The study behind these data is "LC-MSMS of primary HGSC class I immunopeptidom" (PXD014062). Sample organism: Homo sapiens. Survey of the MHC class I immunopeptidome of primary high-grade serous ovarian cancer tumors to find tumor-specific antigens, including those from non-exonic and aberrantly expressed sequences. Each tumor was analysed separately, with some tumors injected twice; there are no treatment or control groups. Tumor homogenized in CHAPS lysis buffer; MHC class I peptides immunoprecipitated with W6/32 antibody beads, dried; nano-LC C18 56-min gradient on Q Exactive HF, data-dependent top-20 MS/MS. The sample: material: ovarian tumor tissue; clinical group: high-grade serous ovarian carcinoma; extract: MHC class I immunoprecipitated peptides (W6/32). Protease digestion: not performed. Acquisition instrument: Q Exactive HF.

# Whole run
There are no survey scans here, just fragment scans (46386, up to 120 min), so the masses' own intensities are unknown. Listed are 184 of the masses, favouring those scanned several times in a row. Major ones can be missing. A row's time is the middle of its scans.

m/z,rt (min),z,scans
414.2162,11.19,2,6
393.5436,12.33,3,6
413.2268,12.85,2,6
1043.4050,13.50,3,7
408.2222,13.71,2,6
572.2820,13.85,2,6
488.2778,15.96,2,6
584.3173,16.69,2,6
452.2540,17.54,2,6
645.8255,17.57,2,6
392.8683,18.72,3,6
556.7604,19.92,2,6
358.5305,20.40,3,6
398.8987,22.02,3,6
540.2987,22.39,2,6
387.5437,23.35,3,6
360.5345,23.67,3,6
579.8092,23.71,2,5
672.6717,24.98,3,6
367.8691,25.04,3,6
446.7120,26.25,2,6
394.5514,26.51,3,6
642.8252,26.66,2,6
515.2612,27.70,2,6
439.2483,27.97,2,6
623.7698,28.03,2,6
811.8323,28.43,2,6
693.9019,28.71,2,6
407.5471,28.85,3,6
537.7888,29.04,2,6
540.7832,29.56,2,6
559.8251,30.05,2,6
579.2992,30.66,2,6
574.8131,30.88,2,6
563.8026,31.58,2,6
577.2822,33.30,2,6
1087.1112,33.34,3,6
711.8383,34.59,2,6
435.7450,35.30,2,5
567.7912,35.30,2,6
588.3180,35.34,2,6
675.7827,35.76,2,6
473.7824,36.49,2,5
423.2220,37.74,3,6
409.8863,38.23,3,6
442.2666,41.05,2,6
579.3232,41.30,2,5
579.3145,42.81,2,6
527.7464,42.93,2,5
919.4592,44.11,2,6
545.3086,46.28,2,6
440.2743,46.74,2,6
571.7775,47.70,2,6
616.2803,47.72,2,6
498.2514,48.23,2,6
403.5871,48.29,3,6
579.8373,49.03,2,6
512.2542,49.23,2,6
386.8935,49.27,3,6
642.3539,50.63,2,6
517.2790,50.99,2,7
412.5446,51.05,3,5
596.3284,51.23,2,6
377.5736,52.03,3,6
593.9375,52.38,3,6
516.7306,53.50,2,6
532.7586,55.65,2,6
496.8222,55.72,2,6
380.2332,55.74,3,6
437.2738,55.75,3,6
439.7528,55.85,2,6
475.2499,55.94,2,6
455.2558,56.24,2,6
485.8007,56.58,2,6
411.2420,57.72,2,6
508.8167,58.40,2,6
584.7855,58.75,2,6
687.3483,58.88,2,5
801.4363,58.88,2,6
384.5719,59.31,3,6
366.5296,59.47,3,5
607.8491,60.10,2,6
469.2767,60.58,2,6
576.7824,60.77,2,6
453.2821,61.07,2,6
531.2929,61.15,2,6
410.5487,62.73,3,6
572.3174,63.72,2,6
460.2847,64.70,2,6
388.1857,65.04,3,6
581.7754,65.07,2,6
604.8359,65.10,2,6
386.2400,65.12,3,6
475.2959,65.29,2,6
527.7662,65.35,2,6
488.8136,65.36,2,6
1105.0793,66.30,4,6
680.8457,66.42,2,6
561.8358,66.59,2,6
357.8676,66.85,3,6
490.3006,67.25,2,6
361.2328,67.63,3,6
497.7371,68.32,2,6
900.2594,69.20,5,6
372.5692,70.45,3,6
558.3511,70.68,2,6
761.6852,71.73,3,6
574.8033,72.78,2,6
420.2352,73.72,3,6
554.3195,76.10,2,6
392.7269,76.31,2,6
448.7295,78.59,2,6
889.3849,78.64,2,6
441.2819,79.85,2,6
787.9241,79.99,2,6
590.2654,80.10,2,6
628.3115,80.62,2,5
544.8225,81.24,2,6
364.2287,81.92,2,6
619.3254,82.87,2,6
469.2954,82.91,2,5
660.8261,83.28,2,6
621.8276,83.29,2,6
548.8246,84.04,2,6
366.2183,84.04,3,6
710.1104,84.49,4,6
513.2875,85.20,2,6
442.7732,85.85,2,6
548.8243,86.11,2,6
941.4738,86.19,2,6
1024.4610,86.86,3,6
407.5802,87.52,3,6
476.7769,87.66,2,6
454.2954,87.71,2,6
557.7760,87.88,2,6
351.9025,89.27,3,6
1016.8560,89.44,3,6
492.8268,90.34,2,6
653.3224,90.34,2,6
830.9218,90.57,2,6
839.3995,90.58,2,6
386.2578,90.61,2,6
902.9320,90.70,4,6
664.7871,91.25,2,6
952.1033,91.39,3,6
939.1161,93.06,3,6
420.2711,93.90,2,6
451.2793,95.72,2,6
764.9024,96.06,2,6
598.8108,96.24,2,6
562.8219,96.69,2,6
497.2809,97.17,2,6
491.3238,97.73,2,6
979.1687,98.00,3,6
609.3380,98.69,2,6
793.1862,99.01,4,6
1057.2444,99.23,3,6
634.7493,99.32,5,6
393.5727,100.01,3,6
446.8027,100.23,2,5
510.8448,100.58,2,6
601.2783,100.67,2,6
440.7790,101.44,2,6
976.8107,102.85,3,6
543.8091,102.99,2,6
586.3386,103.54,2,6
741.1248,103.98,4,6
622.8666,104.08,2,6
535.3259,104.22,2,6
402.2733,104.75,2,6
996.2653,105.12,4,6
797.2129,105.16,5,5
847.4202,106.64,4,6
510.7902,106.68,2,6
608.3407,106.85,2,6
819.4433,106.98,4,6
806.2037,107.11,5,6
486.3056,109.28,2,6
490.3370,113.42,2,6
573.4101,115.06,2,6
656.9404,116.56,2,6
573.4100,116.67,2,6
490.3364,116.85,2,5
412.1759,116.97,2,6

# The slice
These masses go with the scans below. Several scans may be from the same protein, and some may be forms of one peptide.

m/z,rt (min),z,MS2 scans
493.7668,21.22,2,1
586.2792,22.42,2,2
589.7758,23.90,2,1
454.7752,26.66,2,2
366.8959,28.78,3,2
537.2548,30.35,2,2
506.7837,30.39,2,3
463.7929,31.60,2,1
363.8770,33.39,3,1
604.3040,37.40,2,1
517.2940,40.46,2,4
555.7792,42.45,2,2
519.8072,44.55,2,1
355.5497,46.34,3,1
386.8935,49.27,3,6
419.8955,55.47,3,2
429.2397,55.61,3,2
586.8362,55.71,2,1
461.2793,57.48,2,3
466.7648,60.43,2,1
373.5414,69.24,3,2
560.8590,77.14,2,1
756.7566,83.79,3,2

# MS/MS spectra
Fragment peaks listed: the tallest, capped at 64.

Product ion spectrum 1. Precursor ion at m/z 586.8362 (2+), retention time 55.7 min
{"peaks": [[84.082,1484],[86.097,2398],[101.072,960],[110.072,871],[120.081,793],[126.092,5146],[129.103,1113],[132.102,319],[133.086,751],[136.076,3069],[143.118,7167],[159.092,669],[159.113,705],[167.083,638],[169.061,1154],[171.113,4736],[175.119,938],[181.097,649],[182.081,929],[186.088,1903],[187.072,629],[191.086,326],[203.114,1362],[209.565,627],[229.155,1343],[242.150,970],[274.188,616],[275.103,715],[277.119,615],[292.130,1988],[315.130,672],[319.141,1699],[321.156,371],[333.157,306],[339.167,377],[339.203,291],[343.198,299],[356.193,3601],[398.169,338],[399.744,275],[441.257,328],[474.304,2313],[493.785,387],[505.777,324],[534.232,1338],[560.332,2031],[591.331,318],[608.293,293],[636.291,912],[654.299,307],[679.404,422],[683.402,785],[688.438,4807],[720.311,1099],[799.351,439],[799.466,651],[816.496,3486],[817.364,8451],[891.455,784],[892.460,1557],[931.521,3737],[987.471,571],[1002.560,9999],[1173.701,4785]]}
Interpretation: AVADQTISIVR 99%
Source protein: B box and SPRY domain-containing protein (BSPRY, Q5W0U4)
Ion assignments:
y9: 1002.560
a2: 143.118
y6: 688.438
b2: 171.113
y8: 931.521
y7: 816.496
Imm-L/I: 86.097
y4: 474.304
b3: 242.150
Imm-Q: 101.072
y1: 175.119
internal ADQ: 315.130
y7-NH3: 799.466
internal AD: 187.072
y2: 274.188
b4-H2O: 339.167
internal QTI: 343.198
y7-H2O++: 399.744

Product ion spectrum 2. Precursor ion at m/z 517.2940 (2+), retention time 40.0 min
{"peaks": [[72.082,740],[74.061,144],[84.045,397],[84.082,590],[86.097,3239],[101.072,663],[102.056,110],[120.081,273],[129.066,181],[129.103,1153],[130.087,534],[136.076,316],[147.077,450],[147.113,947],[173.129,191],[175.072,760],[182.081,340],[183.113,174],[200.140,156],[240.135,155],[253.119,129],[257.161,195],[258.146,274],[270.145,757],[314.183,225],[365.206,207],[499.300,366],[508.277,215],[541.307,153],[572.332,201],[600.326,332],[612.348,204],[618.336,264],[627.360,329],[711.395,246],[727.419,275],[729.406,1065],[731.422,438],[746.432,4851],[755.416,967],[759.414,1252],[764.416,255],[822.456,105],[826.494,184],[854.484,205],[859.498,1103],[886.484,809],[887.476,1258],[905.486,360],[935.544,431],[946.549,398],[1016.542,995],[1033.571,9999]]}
Interpretation: SSLPRAFQK 99%
Source protein: Kinesin-like protein KIF26B (KIF26B, Q2KJY2)
Ion assignments:
y6: 746.432
Imm-L/I: 86.097
b8: 887.476
b7: 759.414
y1-H2O: 129.103
y6-NH3: 729.406
y1: 147.113
b2: 175.072
b3-H2O: 270.145
Imm-Q: 101.072
Imm-K-NH3: 84.082
y1-NH3: 130.087
a2: 147.077
a7: 731.422
y8: 946.549
Imm-Q-NH3: 84.045
internal PRAFQ: 600.326
y2-NH3: 258.146
Imm-F: 120.081
y6-NH3++: 365.206
b6: 612.348
y2-H2O: 257.161
b5: 541.307

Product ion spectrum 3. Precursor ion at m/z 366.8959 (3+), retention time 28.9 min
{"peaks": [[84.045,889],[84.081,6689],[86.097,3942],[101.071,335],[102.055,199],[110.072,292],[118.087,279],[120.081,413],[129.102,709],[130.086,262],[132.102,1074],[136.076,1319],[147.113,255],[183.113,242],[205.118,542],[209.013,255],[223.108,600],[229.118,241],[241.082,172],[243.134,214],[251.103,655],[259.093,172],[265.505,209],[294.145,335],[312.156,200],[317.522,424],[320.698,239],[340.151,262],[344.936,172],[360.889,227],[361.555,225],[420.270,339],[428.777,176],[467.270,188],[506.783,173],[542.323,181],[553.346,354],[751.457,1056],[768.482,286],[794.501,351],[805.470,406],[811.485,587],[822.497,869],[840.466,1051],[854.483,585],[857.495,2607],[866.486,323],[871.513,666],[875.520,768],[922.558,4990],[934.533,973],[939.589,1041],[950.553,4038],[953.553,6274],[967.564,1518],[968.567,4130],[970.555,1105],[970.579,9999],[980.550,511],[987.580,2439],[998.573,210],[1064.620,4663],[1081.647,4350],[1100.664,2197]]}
Interpretation: KVREVRAQL 99%
Source protein: Pre-mRNA-splicing factor ATP-dependent RNA helicase PRP16 (DHX38, Q92620)
Ion assignments:
y8: 970.579
Imm-K-NH3: 84.081
y8-NH3: 953.553
b8-NH3: 950.553
Imm-L/I: 86.097
y1: 132.102
b6-NH3: 751.457
Imm-E-H2O: 84.045
b7-NH3: 822.497
y7: 871.513
y7-NH3: 854.483
b7++: 420.270
Imm-Q: 101.071
b6: 768.482
p-H2O+++: 360.889
y2-NH3: 243.134
Imm-E: 102.055

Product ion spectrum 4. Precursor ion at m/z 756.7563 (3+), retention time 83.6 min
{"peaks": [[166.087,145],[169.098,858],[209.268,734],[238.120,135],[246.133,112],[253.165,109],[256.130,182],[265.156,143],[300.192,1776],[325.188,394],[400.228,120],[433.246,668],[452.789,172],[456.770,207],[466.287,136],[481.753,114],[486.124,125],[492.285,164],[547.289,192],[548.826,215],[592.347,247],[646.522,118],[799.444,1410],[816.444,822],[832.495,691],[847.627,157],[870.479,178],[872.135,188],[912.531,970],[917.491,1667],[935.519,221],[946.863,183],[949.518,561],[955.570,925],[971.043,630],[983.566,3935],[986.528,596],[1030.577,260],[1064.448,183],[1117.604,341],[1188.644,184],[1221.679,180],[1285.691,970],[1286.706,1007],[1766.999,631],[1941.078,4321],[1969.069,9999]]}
Interpretation: IAGSRTAAALAPASLTSARMAPAL 90%
Source protein: Serine/arginine repetitive matrix protein 2 (SRRM2, Q9UQ35)
Ion assignments:
b21: 1969.069
a21: 1941.078
b11: 983.566
y3: 300.192
y9: 917.491
b9: 799.444
b10: 912.531
y13: 1285.691
a11: 955.570
internal AP: 169.098
y8: 816.444
b19: 1766.999
b20++: 949.518
y11: 1117.604
y10: 1030.577
b10++: 456.770
y12: 1188.644
internal PAS: 256.130
b14-NH3: 1221.679
b11++: 492.285
internal PAS-H2O: 238.120
b9++: 400.228

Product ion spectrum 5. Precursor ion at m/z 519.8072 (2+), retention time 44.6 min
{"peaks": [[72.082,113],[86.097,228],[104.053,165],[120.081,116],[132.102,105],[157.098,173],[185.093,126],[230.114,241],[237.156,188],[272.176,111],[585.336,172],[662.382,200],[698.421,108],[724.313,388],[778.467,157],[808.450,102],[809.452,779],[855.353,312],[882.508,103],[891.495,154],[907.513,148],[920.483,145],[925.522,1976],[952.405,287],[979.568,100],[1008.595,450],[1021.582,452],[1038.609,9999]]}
Interpretation: SPRLPAREL 90%
Source protein: Iron-sulfur cluster assembly enzyme ISCU (ISCU, Q9H1K1)
Ion assignments:
p: 1038.609
Imm-L/I: 86.097
a2: 157.098
y5: 585.336
b7: 778.467
b8: 907.513
b2: 185.093
y6: 698.421
y1: 132.102

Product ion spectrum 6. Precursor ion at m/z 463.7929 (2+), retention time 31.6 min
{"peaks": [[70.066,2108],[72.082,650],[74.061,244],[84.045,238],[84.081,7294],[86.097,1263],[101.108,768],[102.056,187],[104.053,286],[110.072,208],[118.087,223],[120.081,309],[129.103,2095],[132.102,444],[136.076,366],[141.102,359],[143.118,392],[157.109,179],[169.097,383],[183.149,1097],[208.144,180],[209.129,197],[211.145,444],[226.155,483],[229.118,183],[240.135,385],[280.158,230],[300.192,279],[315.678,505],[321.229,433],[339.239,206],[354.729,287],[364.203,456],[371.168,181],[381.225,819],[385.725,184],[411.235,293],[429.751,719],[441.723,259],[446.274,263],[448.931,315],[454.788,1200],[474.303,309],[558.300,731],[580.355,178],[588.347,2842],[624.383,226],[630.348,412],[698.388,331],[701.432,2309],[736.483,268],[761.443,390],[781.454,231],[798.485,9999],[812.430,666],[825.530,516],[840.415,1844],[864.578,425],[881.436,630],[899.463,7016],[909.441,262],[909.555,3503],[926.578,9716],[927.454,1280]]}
Interpretation: KPINVRVT 99%
Source protein: Ezrin (EZR, P15311) (or a close relative)
Ion assignments:
y7: 798.485
p: 926.578
Imm-K-NH3: 84.081
y5: 588.347
y6: 701.432
Imm-P: 70.066
Imm-L/I: 86.097
p-H2O++: 454.788
a1: 101.108
Imm-V: 72.082
b2: 226.155
b3-H2O: 321.229
y4: 474.303
b6++: 354.729
Imm-T: 74.061
y7-NH3: 781.454
b3: 339.239
b2-NH3: 209.129
y1-H2O: 102.056
b2-H2O: 208.144
internal PINVR: 580.355

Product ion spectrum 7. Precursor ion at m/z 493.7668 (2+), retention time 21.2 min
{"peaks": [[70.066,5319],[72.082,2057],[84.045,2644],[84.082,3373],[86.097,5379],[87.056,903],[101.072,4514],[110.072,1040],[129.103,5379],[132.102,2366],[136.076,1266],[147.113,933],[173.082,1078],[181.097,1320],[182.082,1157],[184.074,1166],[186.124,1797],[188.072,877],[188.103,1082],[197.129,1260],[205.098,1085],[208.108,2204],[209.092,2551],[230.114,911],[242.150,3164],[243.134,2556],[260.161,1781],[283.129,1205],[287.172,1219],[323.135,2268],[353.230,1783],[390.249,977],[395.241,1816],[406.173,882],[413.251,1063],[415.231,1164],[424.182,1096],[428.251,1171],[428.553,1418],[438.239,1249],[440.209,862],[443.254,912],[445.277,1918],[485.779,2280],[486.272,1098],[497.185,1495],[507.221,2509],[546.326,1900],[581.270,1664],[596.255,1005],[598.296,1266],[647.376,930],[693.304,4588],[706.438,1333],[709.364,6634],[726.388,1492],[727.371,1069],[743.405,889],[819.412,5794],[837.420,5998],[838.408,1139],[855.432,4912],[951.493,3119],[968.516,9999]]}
Interpretation: QPNTTGKQL 99%
Source protein: Ezrin (EZR, P15311) (or a close relative)
Ion assignments:
b7-H2O: 709.364
b8-H2O: 837.420
Imm-L/I: 86.097
Imm-P: 70.066
b8: 855.432
a1: 101.072
Imm-K-NH3: 84.082
y2-H2O: 242.150
Imm-Q-NH3: 84.045
y2-NH3: 243.134
b2-NH3: 209.092
y1: 132.102
b3-NH3: 323.135
b2-H2O: 208.108
y4: 445.277
y5: 546.326
internal GK: 186.124
y2: 260.161
b6-H2O: 581.270
internal TGK: 287.172
y4-NH3: 428.251
internal TGKQ: 415.231
b8-NH3: 838.408
b4-NH3: 424.182
b7: 727.371
y6: 647.376
Imm-N: 87.056
y7-H2O: 743.405

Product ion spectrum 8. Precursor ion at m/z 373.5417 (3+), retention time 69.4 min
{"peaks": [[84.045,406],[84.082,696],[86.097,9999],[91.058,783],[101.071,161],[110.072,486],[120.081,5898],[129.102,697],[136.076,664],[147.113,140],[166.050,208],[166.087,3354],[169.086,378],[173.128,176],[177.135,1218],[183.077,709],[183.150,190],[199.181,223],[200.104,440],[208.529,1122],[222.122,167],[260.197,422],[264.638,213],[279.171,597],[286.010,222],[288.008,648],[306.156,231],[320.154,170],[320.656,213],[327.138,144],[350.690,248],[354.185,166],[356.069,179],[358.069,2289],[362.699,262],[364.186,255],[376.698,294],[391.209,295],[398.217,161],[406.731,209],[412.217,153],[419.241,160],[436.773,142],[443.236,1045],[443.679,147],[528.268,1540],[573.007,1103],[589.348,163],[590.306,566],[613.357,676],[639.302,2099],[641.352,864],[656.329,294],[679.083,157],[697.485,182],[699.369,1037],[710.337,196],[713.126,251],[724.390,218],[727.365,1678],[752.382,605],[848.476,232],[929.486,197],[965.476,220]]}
Interpretation: AQAYRHILF 99%
Source protein: Protein ARV1 (ARV1, Q9H2C2)
Ion assignments:
Imm-L/I: 86.097
Imm-F: 120.081
y1: 166.087
b6: 727.365
internal AYRH: 528.268
a6: 699.369
b2-NH3: 183.077
Imm-Y: 136.076
y2: 279.171
b5: 590.306
Imm-H: 110.072
b2: 200.104
Imm-Q-NH3: 84.045
internal AYR: 391.209
b6++: 364.186
y6: 848.476
b6-NH3: 710.337
Imm-Q: 101.071
b7-NH3++: 412.217

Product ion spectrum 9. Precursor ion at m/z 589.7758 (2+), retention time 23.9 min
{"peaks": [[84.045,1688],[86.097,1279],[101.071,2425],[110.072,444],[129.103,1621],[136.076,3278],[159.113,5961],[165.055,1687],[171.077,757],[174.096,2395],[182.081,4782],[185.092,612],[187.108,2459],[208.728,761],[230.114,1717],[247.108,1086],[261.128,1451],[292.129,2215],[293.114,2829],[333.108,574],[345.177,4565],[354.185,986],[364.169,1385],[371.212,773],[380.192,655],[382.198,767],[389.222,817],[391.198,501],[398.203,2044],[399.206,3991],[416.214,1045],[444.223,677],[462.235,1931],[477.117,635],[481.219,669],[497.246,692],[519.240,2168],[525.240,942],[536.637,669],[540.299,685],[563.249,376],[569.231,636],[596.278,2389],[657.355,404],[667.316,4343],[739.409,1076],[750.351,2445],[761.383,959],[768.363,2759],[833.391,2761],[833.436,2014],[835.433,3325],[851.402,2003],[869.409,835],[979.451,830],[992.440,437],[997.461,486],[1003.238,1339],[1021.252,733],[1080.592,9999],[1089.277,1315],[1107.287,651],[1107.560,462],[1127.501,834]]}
Interpretation: SVNSHAATTQY 99%
Source protein: Bone morphogenetic protein receptor type-2 (BMPR2, Q13873)
Ion assignments:
a2: 159.113
y1: 182.081
internal AATT: 345.177
b7: 667.316
Imm-Y: 136.076
y2-NH3: 293.114
b8: 768.363
b2: 187.108
b8-H2O: 750.351
Imm-Q: 101.071
b6: 596.278
y2-H2O: 292.129
b9-H2O: 851.402
Imm-Q-NH3: 84.045
b5: 525.240
b9: 869.409
b10-H2O: 979.451
a5: 497.246
b10: 997.461
Imm-H: 110.072
y9: 992.440

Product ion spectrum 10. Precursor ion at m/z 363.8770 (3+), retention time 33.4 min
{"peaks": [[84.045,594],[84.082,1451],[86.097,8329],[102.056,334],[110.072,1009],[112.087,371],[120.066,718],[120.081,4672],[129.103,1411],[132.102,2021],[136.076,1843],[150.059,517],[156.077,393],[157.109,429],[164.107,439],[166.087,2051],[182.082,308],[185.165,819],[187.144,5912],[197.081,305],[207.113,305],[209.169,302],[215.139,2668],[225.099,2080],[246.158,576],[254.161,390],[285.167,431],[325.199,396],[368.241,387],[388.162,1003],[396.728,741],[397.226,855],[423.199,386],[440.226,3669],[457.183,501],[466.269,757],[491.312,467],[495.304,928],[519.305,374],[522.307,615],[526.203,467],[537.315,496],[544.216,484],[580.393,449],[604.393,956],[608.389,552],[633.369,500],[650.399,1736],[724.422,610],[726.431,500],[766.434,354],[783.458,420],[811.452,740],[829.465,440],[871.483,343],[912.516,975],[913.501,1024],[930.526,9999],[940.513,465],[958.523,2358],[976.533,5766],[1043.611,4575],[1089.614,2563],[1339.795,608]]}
Interpretation: RPADKRSFI 99%
Source protein: Ribosome biogenesis protein BOP1 (BOP1, Q14137)
Ion assignments:
a8: 930.526
Imm-L/I: 86.097
Imm-F: 120.081
b4: 440.226
p: 1089.614
b8: 958.523
y1: 132.102
y5: 650.399
Imm-K-NH3: 84.082
b7-H2O++: 397.226
b7: 811.452
y4: 522.307
b6: 724.422
y5-NH3: 633.369
b8-H2O: 940.513
a7: 783.458
b3: 325.199
b2: 254.161
b4-NH3: 423.199
internal KRSF: 519.305
Imm-R-NH3: 112.087

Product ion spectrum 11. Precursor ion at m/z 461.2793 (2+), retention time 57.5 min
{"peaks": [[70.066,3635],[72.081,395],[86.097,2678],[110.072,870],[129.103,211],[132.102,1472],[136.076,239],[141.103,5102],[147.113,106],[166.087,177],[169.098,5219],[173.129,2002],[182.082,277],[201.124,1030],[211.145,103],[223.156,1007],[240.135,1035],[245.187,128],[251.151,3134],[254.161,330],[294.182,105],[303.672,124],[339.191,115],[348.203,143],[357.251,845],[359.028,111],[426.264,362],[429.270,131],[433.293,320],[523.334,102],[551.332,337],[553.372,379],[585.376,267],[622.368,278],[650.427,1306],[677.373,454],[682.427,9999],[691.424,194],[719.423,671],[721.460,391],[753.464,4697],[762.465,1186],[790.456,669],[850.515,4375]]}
Interpretation: APAPRPSLL 99%
Source protein: Pre-mRNA-splicing factor ATP-dependent RNA helicase PRP16 (DHX38, Q92620)
Ion assignments:
y6: 682.427
b2: 169.098
a2: 141.103
y7: 753.464
y8: 850.515
Imm-P: 70.066
Imm-L/I: 86.097
internal SL-CO: 173.129
y1: 132.102
a8: 762.465
b3: 240.135
internal SL: 201.124
b8: 790.456
b7: 677.373
internal PRPSL: 551.332
internal PR: 254.161
y5: 585.376
y4: 429.270
y2: 245.187
b7++: 339.191

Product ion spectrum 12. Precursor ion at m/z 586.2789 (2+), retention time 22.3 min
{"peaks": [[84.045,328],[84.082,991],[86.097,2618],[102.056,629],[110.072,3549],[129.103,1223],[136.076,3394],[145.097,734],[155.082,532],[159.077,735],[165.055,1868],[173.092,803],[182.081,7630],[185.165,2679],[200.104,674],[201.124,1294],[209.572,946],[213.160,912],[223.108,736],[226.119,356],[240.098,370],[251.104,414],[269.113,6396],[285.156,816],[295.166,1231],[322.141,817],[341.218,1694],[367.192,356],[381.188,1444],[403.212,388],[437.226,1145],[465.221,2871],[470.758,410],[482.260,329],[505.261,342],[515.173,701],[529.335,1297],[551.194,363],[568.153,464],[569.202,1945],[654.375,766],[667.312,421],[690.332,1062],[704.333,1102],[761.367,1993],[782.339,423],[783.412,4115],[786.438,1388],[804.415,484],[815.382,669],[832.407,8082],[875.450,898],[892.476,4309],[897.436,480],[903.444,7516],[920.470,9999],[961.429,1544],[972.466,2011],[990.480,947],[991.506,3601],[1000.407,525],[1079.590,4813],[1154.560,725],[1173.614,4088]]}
Interpretation: AQQHPQAAASY 99%
Source protein: RNA-binding protein 14 (RBM14, Q96PK6)
Ion assignments:
b8: 832.407
y1: 182.081
b9: 903.444
y2: 269.113
Imm-H: 110.072
Imm-Y: 136.076
b4: 465.221
b7: 761.367
b7++: 381.188
a4: 437.226
b6: 690.332
b10: 990.480
a9: 875.450
y3-H2O: 322.141
internal AS: 159.077
b2: 200.104
b8-NH3: 815.382
a8: 804.415
y2-H2O: 251.104
internal PQ: 226.119
Imm-Q-NH3: 84.045

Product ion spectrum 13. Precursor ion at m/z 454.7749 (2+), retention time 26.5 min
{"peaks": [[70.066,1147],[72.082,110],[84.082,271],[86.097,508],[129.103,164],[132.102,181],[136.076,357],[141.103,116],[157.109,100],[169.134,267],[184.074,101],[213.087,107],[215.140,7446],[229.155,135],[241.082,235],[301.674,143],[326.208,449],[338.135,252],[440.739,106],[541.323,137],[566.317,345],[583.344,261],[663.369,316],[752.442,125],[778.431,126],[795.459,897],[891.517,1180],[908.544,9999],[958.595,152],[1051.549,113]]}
Interpretation: RAARGAPPL 90%
Source protein: WAS/WASL-interacting protein family member 2 (WIPF2, Q8TF74)
Ion assignments:
p: 908.544
Imm-P: 70.066
Imm-L/I: 86.097
y3: 326.208
b6-NH3: 566.317
b7-NH3: 663.369
b6: 583.344
y1: 132.102
y2: 229.155
y8: 752.442

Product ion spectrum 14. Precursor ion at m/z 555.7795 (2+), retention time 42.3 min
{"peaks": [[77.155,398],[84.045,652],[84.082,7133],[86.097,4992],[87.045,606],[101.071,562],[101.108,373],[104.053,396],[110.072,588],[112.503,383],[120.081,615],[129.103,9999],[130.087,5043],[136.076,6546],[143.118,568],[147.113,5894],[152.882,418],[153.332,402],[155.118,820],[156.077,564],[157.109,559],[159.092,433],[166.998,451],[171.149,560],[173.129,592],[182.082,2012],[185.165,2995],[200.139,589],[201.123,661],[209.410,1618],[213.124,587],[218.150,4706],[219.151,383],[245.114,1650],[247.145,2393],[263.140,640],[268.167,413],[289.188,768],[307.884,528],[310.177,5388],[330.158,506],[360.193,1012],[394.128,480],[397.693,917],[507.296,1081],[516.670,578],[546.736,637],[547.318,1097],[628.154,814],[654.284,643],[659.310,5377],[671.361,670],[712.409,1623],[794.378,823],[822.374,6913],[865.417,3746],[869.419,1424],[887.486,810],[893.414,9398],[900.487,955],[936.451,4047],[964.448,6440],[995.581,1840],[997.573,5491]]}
Interpretation: RQMGWYAAK 98%
Source protein: Pyridine nucleotide-disulfide oxidoreductase domain-containing protein 1 (PYROXD1, Q8WU10)
Ion assignments:
y1-H2O: 129.103
b7: 893.414
Imm-K-NH3: 84.082
b6: 822.374
Imm-Y: 136.076
b8: 964.448
y1: 147.113
b5: 659.310
y1-NH3: 130.087
y2: 218.150
a8: 936.451
a7: 865.417
a6: 794.378
y3: 289.188
y2-NH3: 201.123
Imm-Q-NH3: 84.045
y2-H2O: 200.139
Imm-Q: 101.071
b5++: 330.158
Imm-W: 159.092
Imm-M: 104.053
Imm-K: 101.108

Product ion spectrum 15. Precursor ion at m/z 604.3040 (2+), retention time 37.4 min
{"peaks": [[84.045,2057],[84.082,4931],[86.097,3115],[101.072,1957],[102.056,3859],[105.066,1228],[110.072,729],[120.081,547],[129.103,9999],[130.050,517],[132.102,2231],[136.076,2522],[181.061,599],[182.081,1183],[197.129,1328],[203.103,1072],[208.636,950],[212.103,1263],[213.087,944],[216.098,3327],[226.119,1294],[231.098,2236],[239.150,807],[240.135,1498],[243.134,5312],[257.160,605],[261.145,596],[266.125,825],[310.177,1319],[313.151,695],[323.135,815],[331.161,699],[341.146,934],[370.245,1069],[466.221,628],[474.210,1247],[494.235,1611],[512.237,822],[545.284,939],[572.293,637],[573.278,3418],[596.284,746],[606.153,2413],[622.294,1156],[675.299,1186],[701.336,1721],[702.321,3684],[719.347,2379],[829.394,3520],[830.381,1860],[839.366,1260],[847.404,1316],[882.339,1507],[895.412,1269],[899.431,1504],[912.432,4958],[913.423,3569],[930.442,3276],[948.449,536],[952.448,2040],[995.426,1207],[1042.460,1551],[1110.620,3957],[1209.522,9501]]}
Interpretation: KQIYYSDKY 90%
Source protein: Cyclin-dependent kinases regulatory subunit 1 (CKS1B, P61024) (or a close relative)
Ion assignments:
Imm-K-NH3: 84.082
Imm-L/I: 86.097
Imm-Y: 136.076
Imm-Q-NH3: 84.045
Imm-Q: 101.072
b2-NH3: 240.135
y2: 310.177
y5: 675.299
y1: 182.081
b3: 370.245
y4: 512.237
b2-H2O: 239.150
b2: 257.160

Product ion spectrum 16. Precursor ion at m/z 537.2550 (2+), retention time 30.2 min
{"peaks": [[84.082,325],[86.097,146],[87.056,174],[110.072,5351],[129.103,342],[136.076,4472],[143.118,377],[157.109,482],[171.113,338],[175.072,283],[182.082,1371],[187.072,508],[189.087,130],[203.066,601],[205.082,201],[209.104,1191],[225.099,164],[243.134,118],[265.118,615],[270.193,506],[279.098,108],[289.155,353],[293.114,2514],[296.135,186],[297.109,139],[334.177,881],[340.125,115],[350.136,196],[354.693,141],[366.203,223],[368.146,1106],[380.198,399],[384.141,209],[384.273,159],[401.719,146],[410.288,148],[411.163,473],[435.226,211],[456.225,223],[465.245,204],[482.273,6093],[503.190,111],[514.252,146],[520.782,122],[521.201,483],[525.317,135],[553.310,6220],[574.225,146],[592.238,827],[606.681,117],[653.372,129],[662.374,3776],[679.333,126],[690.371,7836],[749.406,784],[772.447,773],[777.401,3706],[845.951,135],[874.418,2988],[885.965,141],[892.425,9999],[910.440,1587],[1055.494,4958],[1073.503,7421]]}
Interpretation: RLPDAHSDY 99%
Source protein: RNA-binding protein 14 (RBM14, Q96PK6)
Ion assignments:
b8: 892.425
b6: 690.371
p: 1073.503
b5: 553.310
b4: 482.273
Imm-H: 110.072
Imm-Y: 136.076
a6: 662.374
b7: 777.401
b8-H2O: 874.418
y1: 182.082
internal AH: 209.104
y5: 592.238
a7: 749.406
internal SD: 203.066
internal DA: 187.072
b2: 270.193
y4: 521.201
internal DAHS: 411.163
b7-H2O++: 380.198
internal SD-CO: 175.072
y3: 384.141
b4-NH3: 465.245
internal AHS: 296.135
internal HS: 225.099
y5-H2O: 574.225
Imm-L/I: 86.097
y2: 297.109
a5: 525.317
internal HSD: 340.125
y4-H2O: 503.190
y2-H2O: 279.098

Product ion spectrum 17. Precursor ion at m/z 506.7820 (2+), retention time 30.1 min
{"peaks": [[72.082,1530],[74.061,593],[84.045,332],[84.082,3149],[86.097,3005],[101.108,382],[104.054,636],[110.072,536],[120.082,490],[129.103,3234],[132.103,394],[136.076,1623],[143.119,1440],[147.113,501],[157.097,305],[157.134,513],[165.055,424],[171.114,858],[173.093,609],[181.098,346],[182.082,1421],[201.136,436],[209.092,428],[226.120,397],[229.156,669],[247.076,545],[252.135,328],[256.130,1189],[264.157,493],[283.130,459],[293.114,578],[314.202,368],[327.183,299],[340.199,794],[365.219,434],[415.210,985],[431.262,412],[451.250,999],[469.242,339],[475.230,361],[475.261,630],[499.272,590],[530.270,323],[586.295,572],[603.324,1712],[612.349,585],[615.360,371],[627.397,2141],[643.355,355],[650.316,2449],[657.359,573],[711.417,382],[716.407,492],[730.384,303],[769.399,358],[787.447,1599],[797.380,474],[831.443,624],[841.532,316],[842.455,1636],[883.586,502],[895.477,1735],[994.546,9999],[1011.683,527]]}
Interpretation: QPALQRNSV 99%
Source protein: Myocyte-specific enhancer factor 2D (MEF2D, Q14814)
Ion assignments:
Imm-L/I: 86.097
b8: 895.477
y5: 603.324
y7: 787.447
Imm-V: 72.082
y4: 475.261
y5-NH3: 586.295
y6: 716.407
b2-NH3: 209.092
b2: 226.120
Imm-Q-NH3: 84.045

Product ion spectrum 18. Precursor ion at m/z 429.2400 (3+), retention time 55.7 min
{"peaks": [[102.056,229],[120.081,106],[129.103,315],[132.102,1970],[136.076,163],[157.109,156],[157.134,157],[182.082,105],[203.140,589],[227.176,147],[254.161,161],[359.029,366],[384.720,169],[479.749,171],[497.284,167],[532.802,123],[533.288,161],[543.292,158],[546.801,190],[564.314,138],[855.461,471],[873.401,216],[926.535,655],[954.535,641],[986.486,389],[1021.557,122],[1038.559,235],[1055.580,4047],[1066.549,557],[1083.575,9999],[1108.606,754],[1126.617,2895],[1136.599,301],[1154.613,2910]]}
Interpretation: RPQMVRSVEAL 98%
Source protein: Serine-protein kinase ATM (ATM, Q13315)
Ion assignments:
b9: 1083.575
a9: 1055.580
b10: 1154.613
a10: 1126.617
y1: 132.102
a8: 926.535
b8: 954.535
y2: 203.140
b9-NH3: 1066.549
b7: 855.461
b10-H2O: 1136.599
Imm-E: 102.056
b6++: 384.720
b2: 254.161
b9-H2O++: 533.288

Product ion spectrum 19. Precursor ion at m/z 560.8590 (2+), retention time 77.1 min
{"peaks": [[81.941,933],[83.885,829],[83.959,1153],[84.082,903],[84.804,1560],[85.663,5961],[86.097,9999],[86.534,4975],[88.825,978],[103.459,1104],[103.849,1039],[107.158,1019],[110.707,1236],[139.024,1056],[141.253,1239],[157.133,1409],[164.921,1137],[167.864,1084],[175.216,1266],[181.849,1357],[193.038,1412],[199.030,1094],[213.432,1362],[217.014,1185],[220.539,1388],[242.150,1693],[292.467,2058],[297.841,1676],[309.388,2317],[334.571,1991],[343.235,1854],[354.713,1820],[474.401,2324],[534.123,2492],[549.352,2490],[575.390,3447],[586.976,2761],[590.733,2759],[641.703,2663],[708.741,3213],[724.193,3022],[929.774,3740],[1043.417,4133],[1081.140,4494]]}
Interpretation: LQNPLLVPVK 60%
Source protein: Ribosome biogenesis protein BOP1 (BOP1, Q14137), if the peptide is right
Ion assignments:
Imm-L/I: 86.097
y3: 343.235
b2: 242.150
Imm-K-NH3: 84.082

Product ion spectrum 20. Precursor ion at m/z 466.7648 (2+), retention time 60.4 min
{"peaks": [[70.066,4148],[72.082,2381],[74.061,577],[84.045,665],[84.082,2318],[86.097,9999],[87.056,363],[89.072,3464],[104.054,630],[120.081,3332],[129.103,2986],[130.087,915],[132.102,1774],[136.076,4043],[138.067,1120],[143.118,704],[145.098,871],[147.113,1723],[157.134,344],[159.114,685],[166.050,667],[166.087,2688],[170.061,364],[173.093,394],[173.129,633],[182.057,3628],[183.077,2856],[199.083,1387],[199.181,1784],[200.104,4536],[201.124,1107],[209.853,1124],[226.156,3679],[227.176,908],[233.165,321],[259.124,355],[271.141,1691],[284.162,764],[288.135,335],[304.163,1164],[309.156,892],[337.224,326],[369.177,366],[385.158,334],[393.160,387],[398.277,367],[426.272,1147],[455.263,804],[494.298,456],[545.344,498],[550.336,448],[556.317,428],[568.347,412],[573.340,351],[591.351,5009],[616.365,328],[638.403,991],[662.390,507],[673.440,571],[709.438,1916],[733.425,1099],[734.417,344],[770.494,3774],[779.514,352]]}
Interpretation: AQAAPKSLF 99%
Source protein: Lethal(3)malignant brain tumor-like protein 3 (L3MBTL3, Q96JM7)
Ion assignments:
Imm-L/I: 86.097
y5: 591.351
b2: 200.104
Imm-P: 70.066
Imm-F: 120.081
b2-NH3: 183.077
y1: 166.087
Imm-K-NH3: 84.082
b3: 271.141
internal PKSL: 426.272
y7: 733.425
Imm-Q-NH3: 84.045
y6: 662.390
y4: 494.298
y5-H2O: 573.340

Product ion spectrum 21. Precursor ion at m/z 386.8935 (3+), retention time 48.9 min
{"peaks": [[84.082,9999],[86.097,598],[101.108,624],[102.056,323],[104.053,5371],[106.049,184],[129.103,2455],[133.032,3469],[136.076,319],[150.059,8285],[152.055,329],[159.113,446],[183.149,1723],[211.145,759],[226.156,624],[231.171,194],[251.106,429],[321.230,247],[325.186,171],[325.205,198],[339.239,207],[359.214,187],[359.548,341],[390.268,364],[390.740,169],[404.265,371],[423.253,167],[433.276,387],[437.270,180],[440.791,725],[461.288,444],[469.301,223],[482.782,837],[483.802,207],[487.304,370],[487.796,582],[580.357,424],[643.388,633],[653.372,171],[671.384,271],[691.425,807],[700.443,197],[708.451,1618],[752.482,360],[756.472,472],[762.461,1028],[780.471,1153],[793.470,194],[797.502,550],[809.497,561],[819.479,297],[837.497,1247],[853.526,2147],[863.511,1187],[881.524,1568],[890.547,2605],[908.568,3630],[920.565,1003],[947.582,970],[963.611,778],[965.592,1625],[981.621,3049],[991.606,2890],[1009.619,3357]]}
Interpretation: KPINVRVTTM 99%
Source protein: Ezrin (EZR, P15311) (or a close relative)
Ion assignments:
Imm-K-NH3: 84.082
y1: 150.059
Imm-M: 104.053
b8: 908.568
b9: 1009.619
a9: 981.621
b9-H2O: 991.606
internal PI-CO: 183.149
b6: 708.451
b6-NH3: 691.425
internal PI: 211.145
a1: 101.108
b2: 226.156
Imm-L/I: 86.097
y2: 251.106
internal PINVR: 580.357
b7++: 404.265
b3-H2O: 321.230
b3: 339.239
internal PIN: 325.186

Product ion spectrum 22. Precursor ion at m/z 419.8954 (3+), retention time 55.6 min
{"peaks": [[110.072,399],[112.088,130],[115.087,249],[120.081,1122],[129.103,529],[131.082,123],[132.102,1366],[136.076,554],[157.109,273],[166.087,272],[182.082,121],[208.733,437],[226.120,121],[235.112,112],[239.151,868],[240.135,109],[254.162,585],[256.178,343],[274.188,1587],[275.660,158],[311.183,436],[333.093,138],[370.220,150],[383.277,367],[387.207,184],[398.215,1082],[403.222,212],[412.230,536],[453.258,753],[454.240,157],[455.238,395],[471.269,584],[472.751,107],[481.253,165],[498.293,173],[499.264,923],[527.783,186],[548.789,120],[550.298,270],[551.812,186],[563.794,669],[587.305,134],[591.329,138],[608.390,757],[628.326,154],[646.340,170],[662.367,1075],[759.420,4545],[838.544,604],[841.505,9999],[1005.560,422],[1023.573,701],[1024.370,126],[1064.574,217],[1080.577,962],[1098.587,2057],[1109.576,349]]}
Interpretation: RPSGTPARLSCL 99%
Source protein: Aldehyde dehydrogenase family 16 member A1 (ALDH16A1, Q8IZ83)
Ion assignments:
y7: 759.420
y1: 132.102
b4: 398.215
y6: 662.367
b5: 499.264
b10: 1023.573
b11++: 563.794
b2: 254.162
a5: 471.269
b8++: 412.230
b10-H2O: 1005.560
b8-H2O++: 403.222
b5-H2O: 481.253
internal PARLSC: 628.326
a4: 370.220
y5: 591.329
Imm-R-NH3: 112.088
y2: 235.112

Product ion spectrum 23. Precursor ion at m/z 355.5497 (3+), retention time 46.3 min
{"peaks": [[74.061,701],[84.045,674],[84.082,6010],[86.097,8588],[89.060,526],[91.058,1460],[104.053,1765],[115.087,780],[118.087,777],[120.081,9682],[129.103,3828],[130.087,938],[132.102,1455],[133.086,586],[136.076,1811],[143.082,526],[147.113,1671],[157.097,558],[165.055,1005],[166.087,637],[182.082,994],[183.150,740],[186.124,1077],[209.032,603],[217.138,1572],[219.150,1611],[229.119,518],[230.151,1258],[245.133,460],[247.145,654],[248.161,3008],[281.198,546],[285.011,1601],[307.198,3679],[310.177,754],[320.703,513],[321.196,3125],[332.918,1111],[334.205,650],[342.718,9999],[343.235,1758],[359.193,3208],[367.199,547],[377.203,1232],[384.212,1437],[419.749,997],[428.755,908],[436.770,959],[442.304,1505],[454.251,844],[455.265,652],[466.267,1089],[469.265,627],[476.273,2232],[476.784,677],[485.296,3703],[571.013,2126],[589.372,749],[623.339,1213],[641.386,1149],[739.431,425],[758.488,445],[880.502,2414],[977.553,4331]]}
Interpretation: KTIVFVETK 99%
Source protein: Probable ATP-dependent RNA helicase DDX5 (DDX5, P17844)
Ion assignments:
Imm-F: 120.081
Imm-L/I: 86.097
Imm-K-NH3: 84.082
y1-H2O: 129.103
y3-H2O: 359.193
y2: 248.161
y4: 476.273
b3: 343.235
y1: 147.113
b4: 442.304
b2: 230.151
y3: 377.203
y5: 623.339
y1-NH3: 130.087
b5: 589.372
y1++: 74.061
Imm-E-H2O: 84.045

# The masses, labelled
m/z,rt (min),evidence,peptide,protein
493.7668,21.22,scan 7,QPNTTGKQL,EZR (or a close relative)
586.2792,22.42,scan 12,AQQHPQAAASY,RBM14
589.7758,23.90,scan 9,SVNSHAATTQY,BMPR2
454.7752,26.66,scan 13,RAARGAPPL,WIPF2
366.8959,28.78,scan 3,KVREVRAQL,DHX38
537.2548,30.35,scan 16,RLPDAHSDY,RBM14
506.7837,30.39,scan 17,QPALQRNSV,MEF2D
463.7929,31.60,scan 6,KPINVRVT,EZR (or a close relative)
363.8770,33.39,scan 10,RPADKRSFI,BOP1
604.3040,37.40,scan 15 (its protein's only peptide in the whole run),KQIYYSDKY,CKS1B (or a close relative) (rests on one peptide)
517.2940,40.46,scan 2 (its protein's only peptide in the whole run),SSLPRAFQK,KIF26B (rests on one peptide)
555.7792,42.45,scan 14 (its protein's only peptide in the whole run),RQMGWYAAK,PYROXD1 (rests on one peptide)
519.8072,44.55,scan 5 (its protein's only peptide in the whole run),SPRLPAREL,ISCU (rests on one peptide)
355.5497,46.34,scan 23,KTIVFVETK,DDX5
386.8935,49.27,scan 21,KPINVRVTTM,EZR (or a close relative)
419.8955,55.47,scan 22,RPSGTPARLSCL,ALDH16A1
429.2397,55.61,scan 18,RPQMVRSVEAL,ATM
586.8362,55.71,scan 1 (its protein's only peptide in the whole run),AVADQTISIVR,BSPRY (rests on one peptide)
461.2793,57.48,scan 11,APAPRPSLL,DHX38
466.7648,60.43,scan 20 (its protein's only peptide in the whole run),AQAAPKSLF,L3MBTL3 (rests on one peptide)
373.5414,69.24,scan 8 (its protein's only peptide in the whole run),AQAYRHILF,ARV1 (rests on one peptide)
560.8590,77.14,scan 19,LQNPLLVPVK (uncertain),"BOP1, if the peptide is right"
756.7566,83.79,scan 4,IAGSRTAAALAPASLTSARMAPAL,SRRM2

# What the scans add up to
- Scans 3 and 11: 2 peptides of Pre-mRNA-splicing factor ATP-dependent RNA helicase PRP16 (DHX38, Q92620). These scans cover residues 41-49 and 1040-1048 of its 1227 residues.
- Scans 6, 7 and 21: 3 peptides of Ezrin (EZR, P15311). These scans cover residues 3-12 and 21-29 of its 586 residues. Each could also come from a close relative.
- Scans 12 and 16: 2 peptides of RNA-binding protein 14 (RBM14, Q96PK6). These scans cover residues 530-540 and 637-645 of its 669 residues.